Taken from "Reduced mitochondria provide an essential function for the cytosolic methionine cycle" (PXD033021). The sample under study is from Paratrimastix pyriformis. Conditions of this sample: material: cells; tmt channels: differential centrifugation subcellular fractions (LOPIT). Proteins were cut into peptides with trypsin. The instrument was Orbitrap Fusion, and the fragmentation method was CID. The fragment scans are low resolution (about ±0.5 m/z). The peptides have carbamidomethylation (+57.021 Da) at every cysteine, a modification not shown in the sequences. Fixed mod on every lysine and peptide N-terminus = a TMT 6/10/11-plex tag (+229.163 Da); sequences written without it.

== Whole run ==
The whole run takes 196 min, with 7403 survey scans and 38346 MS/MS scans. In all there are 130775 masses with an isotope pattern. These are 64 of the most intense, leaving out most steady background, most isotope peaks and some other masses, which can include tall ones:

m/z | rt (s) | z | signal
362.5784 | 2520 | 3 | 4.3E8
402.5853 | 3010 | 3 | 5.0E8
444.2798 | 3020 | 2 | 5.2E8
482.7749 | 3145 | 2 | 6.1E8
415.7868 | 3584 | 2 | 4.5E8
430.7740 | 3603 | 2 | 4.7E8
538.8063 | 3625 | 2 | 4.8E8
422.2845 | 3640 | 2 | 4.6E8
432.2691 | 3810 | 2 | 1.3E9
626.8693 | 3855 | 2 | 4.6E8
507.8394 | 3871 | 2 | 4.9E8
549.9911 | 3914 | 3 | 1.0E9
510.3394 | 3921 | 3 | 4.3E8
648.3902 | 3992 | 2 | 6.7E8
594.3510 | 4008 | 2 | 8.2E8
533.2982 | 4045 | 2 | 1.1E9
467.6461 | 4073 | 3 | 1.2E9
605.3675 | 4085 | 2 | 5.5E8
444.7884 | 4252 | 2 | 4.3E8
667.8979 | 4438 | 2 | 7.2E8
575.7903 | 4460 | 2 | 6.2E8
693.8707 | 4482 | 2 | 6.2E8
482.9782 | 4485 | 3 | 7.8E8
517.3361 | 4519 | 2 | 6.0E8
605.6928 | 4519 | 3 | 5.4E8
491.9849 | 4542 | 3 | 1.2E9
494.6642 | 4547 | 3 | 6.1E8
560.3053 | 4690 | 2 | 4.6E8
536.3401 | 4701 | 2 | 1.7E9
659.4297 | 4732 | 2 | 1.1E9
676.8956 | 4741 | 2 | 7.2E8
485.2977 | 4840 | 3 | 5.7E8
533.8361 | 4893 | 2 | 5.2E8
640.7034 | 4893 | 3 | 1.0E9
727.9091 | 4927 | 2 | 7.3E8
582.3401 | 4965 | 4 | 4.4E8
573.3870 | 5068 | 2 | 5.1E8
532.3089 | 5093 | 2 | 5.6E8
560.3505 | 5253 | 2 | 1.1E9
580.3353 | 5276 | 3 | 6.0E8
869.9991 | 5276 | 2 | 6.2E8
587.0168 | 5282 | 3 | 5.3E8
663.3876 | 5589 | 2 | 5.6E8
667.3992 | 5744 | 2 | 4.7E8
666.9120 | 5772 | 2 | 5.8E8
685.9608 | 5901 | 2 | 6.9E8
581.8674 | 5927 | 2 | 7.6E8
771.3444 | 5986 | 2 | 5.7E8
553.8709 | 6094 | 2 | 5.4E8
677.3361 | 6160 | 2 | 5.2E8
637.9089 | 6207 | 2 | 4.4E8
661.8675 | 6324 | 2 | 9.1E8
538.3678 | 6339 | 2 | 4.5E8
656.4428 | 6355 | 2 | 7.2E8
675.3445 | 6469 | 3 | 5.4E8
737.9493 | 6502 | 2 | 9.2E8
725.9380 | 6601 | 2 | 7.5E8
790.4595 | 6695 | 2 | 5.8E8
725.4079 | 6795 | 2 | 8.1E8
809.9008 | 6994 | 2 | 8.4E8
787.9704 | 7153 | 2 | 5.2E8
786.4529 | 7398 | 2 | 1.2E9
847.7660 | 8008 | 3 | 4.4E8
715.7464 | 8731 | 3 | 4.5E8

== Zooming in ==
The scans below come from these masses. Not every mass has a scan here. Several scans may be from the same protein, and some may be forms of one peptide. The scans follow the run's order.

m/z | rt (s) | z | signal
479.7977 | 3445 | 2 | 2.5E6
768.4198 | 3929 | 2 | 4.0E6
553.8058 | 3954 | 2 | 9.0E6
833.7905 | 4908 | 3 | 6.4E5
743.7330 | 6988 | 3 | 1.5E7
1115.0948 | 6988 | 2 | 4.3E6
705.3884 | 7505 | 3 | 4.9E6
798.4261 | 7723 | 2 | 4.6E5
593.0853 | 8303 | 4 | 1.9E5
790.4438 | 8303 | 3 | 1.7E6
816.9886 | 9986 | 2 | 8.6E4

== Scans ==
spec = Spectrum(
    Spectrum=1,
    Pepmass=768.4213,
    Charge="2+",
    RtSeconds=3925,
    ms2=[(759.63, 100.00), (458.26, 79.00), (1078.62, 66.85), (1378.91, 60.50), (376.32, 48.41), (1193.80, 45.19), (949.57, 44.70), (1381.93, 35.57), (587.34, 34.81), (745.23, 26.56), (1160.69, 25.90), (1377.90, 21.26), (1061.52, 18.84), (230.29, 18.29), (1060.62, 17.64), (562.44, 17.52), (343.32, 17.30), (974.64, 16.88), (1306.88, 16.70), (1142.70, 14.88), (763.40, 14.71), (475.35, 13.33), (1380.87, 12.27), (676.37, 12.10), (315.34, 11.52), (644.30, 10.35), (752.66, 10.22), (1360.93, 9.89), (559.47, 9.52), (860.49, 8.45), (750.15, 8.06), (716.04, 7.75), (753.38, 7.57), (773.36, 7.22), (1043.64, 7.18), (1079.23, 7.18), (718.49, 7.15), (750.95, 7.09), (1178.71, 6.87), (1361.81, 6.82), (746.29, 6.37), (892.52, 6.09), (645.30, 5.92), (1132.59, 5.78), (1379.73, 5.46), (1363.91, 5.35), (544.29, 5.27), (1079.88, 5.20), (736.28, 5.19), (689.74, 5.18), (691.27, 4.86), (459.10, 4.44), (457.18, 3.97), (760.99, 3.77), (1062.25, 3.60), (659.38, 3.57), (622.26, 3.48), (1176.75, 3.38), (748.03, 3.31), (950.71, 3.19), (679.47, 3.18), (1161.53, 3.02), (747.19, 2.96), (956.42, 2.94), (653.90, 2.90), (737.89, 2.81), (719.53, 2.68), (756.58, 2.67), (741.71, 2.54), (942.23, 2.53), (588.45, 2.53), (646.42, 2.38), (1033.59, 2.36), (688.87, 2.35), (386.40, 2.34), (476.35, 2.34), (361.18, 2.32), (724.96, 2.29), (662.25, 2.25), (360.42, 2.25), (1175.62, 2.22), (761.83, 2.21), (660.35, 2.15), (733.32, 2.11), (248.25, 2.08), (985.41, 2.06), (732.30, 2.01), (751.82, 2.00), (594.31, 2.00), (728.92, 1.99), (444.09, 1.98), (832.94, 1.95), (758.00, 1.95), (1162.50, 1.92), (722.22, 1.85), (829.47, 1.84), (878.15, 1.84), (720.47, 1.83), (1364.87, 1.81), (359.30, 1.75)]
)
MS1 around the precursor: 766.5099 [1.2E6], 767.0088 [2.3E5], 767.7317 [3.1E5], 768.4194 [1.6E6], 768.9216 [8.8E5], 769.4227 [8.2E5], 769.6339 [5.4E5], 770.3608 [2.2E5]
Interpretation: IDEGESNSVK - 99%
Source protein: Nucleolar and coiled-body phosphoprotein 1 (PAPYR_858, A0ABQ8USZ7)
Fragment matches: 315.34 is a1; 343.32 is b1; 359.30 is y1-NH3; 376.32 is y1; 458.26 is b2; 459.10 is b2 13C; 475.35 is y2; 476.35 is y2 13C; 559.47 is a3; 562.44 is y3; 587.34 is b3; 588.45 is b3 13C; 644.30 is b4; 659.38 is y4-NH3; 676.37 is y4; 759.63 is prec-H2O++; 763.40 is y5; 773.36 is b5; 860.49 is b6; 892.52 is y6; 949.57 is y7; 950.71 is y7 13C; 956.42 is b7-H2O; 974.64 is b7; 1060.62 is y8-H2O; 1061.52 is b8; 1078.62 is y8; 1132.59 is a9; 1142.70 is b9-H2O; 1160.69 is b9; 1161.53 is b9 13C; 1175.62 is y9-H2O; 1193.80 is y9

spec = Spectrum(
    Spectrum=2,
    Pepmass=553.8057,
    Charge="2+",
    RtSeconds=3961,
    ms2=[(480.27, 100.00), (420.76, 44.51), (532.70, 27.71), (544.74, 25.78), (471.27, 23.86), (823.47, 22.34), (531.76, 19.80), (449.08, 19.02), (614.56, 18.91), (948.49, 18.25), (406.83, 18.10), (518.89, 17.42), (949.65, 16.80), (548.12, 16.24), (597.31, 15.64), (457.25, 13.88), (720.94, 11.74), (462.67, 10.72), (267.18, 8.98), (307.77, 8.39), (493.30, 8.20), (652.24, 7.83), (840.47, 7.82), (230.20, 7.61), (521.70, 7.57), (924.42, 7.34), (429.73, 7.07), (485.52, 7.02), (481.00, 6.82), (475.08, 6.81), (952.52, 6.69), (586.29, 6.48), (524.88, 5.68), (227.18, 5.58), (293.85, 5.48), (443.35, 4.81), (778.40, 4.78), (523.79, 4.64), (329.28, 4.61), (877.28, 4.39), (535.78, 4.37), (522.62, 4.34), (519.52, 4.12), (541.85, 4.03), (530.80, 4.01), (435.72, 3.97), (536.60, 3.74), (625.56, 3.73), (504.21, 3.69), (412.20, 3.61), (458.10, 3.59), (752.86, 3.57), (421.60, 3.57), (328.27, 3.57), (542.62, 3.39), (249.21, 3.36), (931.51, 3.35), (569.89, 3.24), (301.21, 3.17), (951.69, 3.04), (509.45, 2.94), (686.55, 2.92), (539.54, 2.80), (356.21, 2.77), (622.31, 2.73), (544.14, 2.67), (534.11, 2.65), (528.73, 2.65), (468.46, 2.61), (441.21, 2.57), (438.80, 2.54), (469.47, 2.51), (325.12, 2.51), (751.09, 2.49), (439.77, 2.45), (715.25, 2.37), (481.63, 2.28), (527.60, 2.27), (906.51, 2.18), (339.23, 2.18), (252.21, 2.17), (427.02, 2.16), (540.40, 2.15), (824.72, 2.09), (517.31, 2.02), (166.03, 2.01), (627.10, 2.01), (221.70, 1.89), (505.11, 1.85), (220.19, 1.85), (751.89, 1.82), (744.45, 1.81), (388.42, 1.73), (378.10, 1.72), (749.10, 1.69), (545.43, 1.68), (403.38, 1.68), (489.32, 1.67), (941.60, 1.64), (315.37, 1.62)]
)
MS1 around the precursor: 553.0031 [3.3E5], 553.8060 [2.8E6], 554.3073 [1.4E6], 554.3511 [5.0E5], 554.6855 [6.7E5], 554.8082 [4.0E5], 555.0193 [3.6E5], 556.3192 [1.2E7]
Interpretation: VREPETF - 98%
Source protein: dolichyl-diphosphooligosaccharide--protein glycotransferase (PAPYR_2101, A0ABQ8UQT7)
Fragment matches: 166.03 is y1; 249.21 is y2-H2O; 267.18 is y2; 301.21 is a1; 329.28 is b1; 420.76 is b5++; 457.25 is a2; 468.46 is b2-NH3; 471.27 is b6++; 485.52 is b2; 493.30 is y4; 544.74 is prec-H2O++; 597.31 is b3-NH3; 614.56 is b3; 622.31 is y5; 778.40 is y6; 823.47 is b5-NH3; 840.47 is b5; 941.60 is b6

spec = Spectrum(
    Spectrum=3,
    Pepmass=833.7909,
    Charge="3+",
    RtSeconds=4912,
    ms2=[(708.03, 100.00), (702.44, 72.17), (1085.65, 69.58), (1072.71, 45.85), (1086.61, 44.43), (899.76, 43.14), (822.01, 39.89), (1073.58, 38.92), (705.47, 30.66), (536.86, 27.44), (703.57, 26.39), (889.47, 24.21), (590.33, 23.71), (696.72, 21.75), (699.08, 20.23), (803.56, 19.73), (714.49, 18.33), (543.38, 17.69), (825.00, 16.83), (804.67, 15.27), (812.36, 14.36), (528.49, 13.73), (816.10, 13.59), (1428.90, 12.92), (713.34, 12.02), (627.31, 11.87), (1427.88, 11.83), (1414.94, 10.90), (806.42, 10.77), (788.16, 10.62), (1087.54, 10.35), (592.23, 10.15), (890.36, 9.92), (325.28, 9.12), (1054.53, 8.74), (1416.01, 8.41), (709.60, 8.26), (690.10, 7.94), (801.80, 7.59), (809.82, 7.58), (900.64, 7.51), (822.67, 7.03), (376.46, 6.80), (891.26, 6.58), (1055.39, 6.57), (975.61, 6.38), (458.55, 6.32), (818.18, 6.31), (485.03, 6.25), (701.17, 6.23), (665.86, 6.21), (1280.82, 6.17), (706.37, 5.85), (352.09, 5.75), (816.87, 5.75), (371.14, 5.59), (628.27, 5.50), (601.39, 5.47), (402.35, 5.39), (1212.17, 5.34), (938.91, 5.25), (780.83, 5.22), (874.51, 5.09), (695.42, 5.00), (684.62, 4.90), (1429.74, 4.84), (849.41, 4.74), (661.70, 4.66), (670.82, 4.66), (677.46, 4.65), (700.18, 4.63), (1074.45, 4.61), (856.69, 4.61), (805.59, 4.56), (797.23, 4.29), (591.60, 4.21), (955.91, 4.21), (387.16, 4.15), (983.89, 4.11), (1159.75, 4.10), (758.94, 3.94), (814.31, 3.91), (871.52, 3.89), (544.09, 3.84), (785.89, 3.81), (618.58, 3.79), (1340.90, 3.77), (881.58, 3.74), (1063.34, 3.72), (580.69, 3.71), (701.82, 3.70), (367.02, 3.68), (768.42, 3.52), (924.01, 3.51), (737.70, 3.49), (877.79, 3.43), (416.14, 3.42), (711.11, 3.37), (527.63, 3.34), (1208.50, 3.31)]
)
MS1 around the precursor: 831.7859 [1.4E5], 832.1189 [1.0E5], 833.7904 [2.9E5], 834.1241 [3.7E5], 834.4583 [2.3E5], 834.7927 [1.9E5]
Interpretation: AM(+15.99)AAPTTPVPASSPTATPASAK - 99%
Source protein: Nucleolar and coiled-body phosphoprotein 1 (PAPYR_858, A0ABQ8USZ7)
Fragment matches: 536.86 is y9++; 543.38 is b9++; 590.33 is b4; 627.31 is b11++; 699.08 is y13-H2O++; 702.44 is y5; 703.57 is y5 13C; 705.47 is b13-H2O++; 708.03 is y13++; 714.49 is b13++; 803.56 is y6; 806.42 is y15++; 871.52 is b7-H2O; 874.51 is y7; 889.47 is b7; 890.36 is b7 13C; 899.76 is b17++; 975.61 is y8; 1072.71 is y9; 1073.58 is y9 13C; 1085.65 is b9; 1086.61 is b9 13C; 1159.75 is y10; 1414.94 is y13; 1416.01 is y13 13C; 1427.88 is b13; 1428.90 is b13 13C

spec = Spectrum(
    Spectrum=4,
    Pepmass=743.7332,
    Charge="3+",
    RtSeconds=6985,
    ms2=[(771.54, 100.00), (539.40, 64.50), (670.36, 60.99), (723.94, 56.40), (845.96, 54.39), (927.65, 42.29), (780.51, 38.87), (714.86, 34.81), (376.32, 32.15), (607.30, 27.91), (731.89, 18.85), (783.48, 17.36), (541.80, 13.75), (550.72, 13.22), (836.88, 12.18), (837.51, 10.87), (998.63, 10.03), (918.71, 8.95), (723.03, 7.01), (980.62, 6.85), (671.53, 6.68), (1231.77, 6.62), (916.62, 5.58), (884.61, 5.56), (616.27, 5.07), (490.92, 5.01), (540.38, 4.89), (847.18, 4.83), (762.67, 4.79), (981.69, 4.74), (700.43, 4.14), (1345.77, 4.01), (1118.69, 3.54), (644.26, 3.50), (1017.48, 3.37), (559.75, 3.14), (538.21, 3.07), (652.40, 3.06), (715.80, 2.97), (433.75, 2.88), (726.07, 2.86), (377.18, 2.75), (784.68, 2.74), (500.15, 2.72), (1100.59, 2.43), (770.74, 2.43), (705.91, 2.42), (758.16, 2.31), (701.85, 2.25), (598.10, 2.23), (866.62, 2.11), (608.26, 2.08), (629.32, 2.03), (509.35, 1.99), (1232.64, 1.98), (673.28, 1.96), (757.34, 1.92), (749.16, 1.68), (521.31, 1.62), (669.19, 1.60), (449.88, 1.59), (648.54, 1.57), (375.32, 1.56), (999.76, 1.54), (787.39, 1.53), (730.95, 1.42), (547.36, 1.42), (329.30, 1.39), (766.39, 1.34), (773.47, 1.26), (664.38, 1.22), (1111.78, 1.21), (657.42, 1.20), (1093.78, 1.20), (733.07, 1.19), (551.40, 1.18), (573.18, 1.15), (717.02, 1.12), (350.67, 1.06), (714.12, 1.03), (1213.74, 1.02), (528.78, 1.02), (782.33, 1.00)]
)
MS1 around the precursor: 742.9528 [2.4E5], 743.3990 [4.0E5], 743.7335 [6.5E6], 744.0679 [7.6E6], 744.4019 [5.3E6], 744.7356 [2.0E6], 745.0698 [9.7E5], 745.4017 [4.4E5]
Interpretation: VDGQASETTLNTLMYK - 99%
Source protein: dolichyl-diphosphooligosaccharide--protein glycotransferase (PAPYR_2101, A0ABQ8UQT7)
Fragment matches: 376.32 is y1; 377.18 is y1 13C; 539.40 is y2; 540.38 is y2 13C; 550.72 is b9-H2O++; 559.75 is b9++; 607.30 is y8++ or b10-H2O++; 629.32 is b4; 652.40 is y3-H2O; 670.36 is y3; 671.53 is y3 13C; 700.43 is b5; 714.86 is b12-H2O++; 723.94 is b12++; 771.54 is b13-H2O++; 780.51 is b13++; 783.48 is y4; 836.88 is b14-H2O++; 845.96 is b14++; 866.62 is y5-H2O; 884.61 is y5; 916.62 is b7; 918.71 is b15-H2O++; 927.65 is b15++; 980.62 is y6-H2O; 981.69 is y6-H2O 13C; 998.63 is y6; 999.76 is y6 13C; 1017.48 is b8; 1100.59 is b9-H2O; 1118.69 is b9; 1231.77 is b10; 1232.64 is b10 13C; 1345.77 is b11

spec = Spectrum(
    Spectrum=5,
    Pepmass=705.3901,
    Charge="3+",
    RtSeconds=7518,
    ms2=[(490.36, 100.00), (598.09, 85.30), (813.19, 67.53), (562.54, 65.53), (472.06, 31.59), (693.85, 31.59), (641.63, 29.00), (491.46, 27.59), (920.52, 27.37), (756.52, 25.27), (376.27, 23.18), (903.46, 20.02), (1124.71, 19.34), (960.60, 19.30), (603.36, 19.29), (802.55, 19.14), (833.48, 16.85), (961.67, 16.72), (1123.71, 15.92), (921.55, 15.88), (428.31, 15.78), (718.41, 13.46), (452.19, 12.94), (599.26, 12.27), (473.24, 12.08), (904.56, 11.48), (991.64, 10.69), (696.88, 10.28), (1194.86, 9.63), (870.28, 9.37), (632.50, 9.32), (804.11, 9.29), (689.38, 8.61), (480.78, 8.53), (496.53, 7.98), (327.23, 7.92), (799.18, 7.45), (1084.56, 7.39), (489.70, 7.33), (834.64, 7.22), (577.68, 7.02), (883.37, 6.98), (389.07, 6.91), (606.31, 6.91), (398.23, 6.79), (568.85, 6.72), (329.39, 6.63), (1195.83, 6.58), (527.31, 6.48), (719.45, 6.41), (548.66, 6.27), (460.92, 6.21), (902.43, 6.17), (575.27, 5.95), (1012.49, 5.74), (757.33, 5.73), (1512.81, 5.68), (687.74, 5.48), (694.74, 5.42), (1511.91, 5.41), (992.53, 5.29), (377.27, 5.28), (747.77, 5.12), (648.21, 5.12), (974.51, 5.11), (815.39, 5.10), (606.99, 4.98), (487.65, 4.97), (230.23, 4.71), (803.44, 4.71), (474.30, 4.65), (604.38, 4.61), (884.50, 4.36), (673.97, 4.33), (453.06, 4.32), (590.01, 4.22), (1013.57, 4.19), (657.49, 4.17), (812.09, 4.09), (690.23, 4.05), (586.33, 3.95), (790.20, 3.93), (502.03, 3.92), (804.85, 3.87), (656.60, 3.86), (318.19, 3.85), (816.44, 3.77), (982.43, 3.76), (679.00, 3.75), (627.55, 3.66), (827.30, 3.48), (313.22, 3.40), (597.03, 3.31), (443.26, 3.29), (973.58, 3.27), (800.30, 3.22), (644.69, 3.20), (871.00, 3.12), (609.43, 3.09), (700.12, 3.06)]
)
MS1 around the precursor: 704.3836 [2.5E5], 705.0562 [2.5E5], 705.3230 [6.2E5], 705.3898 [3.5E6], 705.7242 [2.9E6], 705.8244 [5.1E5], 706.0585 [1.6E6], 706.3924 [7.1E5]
Interpretation: VVFGGLTGYASDDINK - 99%
Source protein: dolichyl-diphosphooligosaccharide--protein glycotransferase (PAPYR_2101, A0ABQ8UQT7)
Fragment matches: 329.39 is b1; 376.27 is y1; 377.27 is y1 13C; 428.31 is b2; 472.06 is b8-H2O++; 480.78 is b8++; 490.36 is y2; 491.46 is y2 13C; 562.54 is b9++; 598.09 is b10++; 603.36 is y3; 606.31 is y9++; 632.50 is b4 or b11-H2O++; 641.63 is b11++; 689.38 is b5; 690.23 is b5 13C; 718.41 is y4; 719.45 is y4 13C; 756.52 is b13++; 802.55 is b6; 803.44 is b6 13C; 804.11 is b14-H2O++; 813.19 is b14++; 833.48 is y5; 834.64 is y5 13C; 870.28 is b15++; 903.46 is y6-NH3 or b7; 920.52 is y6; 921.55 is y6 13C; 960.60 is b8; 973.58 is y7-H2O; 974.51 is y7-NH3; 991.64 is y7; 992.53 is y7 13C; 1123.71 is b9; 1511.91 is b13; 1512.81 is b13 13C

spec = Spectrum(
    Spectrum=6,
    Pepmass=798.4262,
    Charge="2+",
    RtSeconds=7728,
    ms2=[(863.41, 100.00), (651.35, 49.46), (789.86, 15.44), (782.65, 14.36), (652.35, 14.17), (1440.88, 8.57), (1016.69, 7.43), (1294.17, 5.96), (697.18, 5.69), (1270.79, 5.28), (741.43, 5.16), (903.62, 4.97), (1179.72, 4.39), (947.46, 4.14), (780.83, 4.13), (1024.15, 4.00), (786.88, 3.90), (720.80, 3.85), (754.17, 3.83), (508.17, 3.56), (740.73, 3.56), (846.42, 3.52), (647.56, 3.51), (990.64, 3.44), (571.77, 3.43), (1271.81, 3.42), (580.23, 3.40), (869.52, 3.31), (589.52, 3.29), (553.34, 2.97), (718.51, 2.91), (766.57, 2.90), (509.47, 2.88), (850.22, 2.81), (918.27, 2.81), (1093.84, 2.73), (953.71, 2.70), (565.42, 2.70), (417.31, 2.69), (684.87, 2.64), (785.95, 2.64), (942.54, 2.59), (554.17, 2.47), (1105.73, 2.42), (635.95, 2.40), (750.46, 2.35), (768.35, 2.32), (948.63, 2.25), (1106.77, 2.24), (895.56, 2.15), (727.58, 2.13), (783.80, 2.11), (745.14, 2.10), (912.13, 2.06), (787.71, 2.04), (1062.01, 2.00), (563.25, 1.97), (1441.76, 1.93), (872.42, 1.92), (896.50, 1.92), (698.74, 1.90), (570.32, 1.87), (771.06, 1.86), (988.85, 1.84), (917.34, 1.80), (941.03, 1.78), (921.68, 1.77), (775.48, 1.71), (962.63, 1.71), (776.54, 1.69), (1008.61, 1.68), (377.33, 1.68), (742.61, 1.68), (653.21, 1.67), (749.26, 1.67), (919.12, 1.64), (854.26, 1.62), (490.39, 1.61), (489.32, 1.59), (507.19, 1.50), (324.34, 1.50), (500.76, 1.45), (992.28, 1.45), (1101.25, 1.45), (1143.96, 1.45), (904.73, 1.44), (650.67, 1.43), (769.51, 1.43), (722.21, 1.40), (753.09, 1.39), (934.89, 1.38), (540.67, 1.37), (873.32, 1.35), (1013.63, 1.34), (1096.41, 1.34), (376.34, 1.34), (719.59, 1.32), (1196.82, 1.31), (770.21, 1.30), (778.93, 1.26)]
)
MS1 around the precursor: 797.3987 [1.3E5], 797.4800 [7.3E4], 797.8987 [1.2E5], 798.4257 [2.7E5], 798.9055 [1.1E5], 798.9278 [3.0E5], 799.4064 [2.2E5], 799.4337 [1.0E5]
Interpretation: FLVEQGIYNFH - 90%
Source protein: dolichyl-diphosphooligosaccharide--protein glycotransferase (PAPYR_2101, A0ABQ8UQT7)
Fragment matches: 417.31 is y3; 580.23 is y4; 589.52 is b3; 718.51 is b4; 719.59 is b4 13C; 750.46 is y6; 903.62 is b6; 904.73 is b6 13C; 1016.69 is b7; 1179.72 is b8; 1440.88 is b10; 1441.76 is b10 13C

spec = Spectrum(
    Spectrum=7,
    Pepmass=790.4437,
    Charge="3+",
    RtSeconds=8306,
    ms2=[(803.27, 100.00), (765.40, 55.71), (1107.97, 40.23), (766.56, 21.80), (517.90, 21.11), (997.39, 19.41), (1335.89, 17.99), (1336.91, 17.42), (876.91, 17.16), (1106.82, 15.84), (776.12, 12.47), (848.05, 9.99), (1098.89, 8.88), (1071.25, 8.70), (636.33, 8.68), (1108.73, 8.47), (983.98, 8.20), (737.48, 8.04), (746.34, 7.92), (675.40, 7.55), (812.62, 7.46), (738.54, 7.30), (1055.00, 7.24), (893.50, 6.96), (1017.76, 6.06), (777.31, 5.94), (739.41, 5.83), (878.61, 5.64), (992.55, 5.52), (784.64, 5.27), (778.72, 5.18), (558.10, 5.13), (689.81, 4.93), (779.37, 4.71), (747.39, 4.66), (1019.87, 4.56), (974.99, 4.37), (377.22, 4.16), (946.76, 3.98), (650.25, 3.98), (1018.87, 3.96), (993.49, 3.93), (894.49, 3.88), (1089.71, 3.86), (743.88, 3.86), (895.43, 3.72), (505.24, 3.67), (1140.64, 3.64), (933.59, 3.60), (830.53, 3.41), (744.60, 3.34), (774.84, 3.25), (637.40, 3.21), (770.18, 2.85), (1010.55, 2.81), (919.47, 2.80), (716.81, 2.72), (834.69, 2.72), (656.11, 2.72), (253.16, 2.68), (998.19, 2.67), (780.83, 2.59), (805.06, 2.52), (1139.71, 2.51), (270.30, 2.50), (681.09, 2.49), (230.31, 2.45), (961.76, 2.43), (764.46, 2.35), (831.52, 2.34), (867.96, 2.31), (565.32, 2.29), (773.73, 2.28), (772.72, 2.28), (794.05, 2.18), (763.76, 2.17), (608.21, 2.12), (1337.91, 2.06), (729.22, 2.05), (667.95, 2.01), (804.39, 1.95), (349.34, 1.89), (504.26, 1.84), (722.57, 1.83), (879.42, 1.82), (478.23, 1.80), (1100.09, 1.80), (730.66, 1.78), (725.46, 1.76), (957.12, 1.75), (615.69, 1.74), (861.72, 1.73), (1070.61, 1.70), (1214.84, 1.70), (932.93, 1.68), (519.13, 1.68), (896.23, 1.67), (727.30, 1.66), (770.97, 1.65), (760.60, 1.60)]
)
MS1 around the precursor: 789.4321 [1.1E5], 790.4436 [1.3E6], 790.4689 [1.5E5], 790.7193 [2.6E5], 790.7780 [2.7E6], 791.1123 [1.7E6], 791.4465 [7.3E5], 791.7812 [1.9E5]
Interpretation: FTSAEIRPVFVFAGITAASR - 99%
Source protein: Xpg i-region protein (PAPYR_4929, A0ABQ8UIS4)
Fragment matches: 253.16 is y5++; 377.22 is b1; 505.24 is y5; 517.90 is b7++; 565.32 is b3; 636.33 is b4; 637.40 is b4 13C; 675.40 is y7; 737.48 is y14-H2O++ or a5; 765.40 is b5; 766.56 is b5 13C; 803.27 is y15++; 812.62 is b12++; 848.05 is b13++; 876.91 is b14++; 878.61 is b6; 879.42 is b6 13C; 893.50 is y9; 894.49 is y9 13C; 983.98 is b16++; 992.55 is y10; 993.49 is y10 13C; 997.39 is y19++; 1139.71 is y11; 1335.89 is y13; 1336.91 is y13 13C

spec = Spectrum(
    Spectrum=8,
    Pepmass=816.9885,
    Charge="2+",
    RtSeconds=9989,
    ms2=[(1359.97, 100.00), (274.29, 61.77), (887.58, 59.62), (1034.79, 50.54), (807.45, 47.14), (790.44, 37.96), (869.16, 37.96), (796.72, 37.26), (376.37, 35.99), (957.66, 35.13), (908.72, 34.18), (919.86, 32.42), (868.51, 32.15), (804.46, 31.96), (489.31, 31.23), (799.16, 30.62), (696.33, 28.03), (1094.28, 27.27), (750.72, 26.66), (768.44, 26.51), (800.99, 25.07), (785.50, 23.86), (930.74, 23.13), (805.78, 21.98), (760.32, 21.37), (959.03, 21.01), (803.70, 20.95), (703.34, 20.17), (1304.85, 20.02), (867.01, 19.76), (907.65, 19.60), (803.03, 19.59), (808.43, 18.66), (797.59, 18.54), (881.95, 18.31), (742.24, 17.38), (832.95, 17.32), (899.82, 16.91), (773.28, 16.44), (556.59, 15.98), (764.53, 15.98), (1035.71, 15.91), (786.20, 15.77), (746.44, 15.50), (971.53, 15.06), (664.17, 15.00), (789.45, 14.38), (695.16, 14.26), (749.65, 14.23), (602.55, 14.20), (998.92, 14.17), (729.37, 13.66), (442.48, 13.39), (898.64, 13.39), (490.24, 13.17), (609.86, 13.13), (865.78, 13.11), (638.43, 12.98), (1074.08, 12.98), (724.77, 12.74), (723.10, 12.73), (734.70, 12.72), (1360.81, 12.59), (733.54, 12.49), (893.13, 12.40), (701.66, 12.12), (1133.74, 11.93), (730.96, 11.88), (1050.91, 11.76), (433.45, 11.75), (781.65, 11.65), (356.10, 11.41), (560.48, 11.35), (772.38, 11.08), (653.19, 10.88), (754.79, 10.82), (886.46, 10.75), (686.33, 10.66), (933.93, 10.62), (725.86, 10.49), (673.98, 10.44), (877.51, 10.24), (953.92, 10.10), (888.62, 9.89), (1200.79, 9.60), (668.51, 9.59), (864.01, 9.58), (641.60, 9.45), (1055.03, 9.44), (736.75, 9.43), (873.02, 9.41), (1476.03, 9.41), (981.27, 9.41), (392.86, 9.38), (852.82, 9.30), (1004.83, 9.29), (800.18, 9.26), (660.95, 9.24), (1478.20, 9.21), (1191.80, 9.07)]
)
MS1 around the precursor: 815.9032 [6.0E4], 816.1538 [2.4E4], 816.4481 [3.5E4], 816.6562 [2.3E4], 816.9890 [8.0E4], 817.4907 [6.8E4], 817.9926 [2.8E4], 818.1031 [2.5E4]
Interpretation: VLNFLAFPIDVR - 95%
Source protein: dolichyl-diphosphooligosaccharide--protein glycotransferase (PAPYR_2101, A0ABQ8UQT7)
Fragment matches: 274.29 is y2; 442.48 is b2; 556.59 is b3; 653.19 is y11++; 746.44 is y6; 887.58 is b6; 888.62 is b6 13C; 930.74 is y8; 1034.79 is b7; 1035.71 is b7 13C; 1191.80 is y10; 1304.85 is y11; 1359.97 is b10; 1360.81 is b10 13C

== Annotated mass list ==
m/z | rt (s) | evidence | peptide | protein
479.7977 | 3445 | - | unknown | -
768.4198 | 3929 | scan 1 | IDEGESNSVK | Nucleolar and coiled-body phosphoprotein 1 (A0ABQ8USZ7)
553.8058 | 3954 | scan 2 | VREPETF | dolichyl-diphosphooligosaccharide--protein glycotransferase (A0ABQ8UQT7)
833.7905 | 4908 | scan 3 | AM(+15.99)AAPTTPVPASSPTATPASAK | Nucleolar and coiled-body phosphoprotein 1 (A0ABQ8USZ7)
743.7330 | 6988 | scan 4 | VDGQASETTLNTLMYK | dolichyl-diphosphooligosaccharide--protein glycotransferase (A0ABQ8UQT7)
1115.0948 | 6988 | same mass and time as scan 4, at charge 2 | VDGQASETTLNTLMYK | dolichyl-diphosphooligosaccharide--protein glycotransferase (A0ABQ8UQT7)
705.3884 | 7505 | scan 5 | VVFGGLTGYASDDINK | dolichyl-diphosphooligosaccharide--protein glycotransferase (A0ABQ8UQT7)
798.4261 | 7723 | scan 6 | FLVEQGIYNFH | dolichyl-diphosphooligosaccharide--protein glycotransferase (A0ABQ8UQT7)
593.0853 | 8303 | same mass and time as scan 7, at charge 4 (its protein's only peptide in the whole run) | FTSAEIRPVFVFAGITAASR | Xpg i-region protein (A0ABQ8UIS4) (rests on one peptide)
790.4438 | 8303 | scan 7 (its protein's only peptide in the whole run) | FTSAEIRPVFVFAGITAASR | Xpg i-region protein (A0ABQ8UIS4) (rests on one peptide)
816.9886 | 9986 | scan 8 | VLNFLAFPIDVR | dolichyl-diphosphooligosaccharide--protein glycotransferase (A0ABQ8UQT7)

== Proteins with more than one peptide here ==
- Scans 1 and 3: 2 peptides of Nucleolar and coiled-body phosphoprotein 1 (PAPYR_858, A0ABQ8USZ7). These scans cover residues 53-74 and 142-151 of its 158 residues.
- Scans 2, 4, 5, 6 and 8: 5 peptides of dolichyl-diphosphooligosaccharide--protein glycotransferase (PAPYR_2101, A0ABQ8UQT7). These scans cover residues 895-905, 938-949, 1443-1458, 1487-1502 and 1555-1561 of its 1561 residues.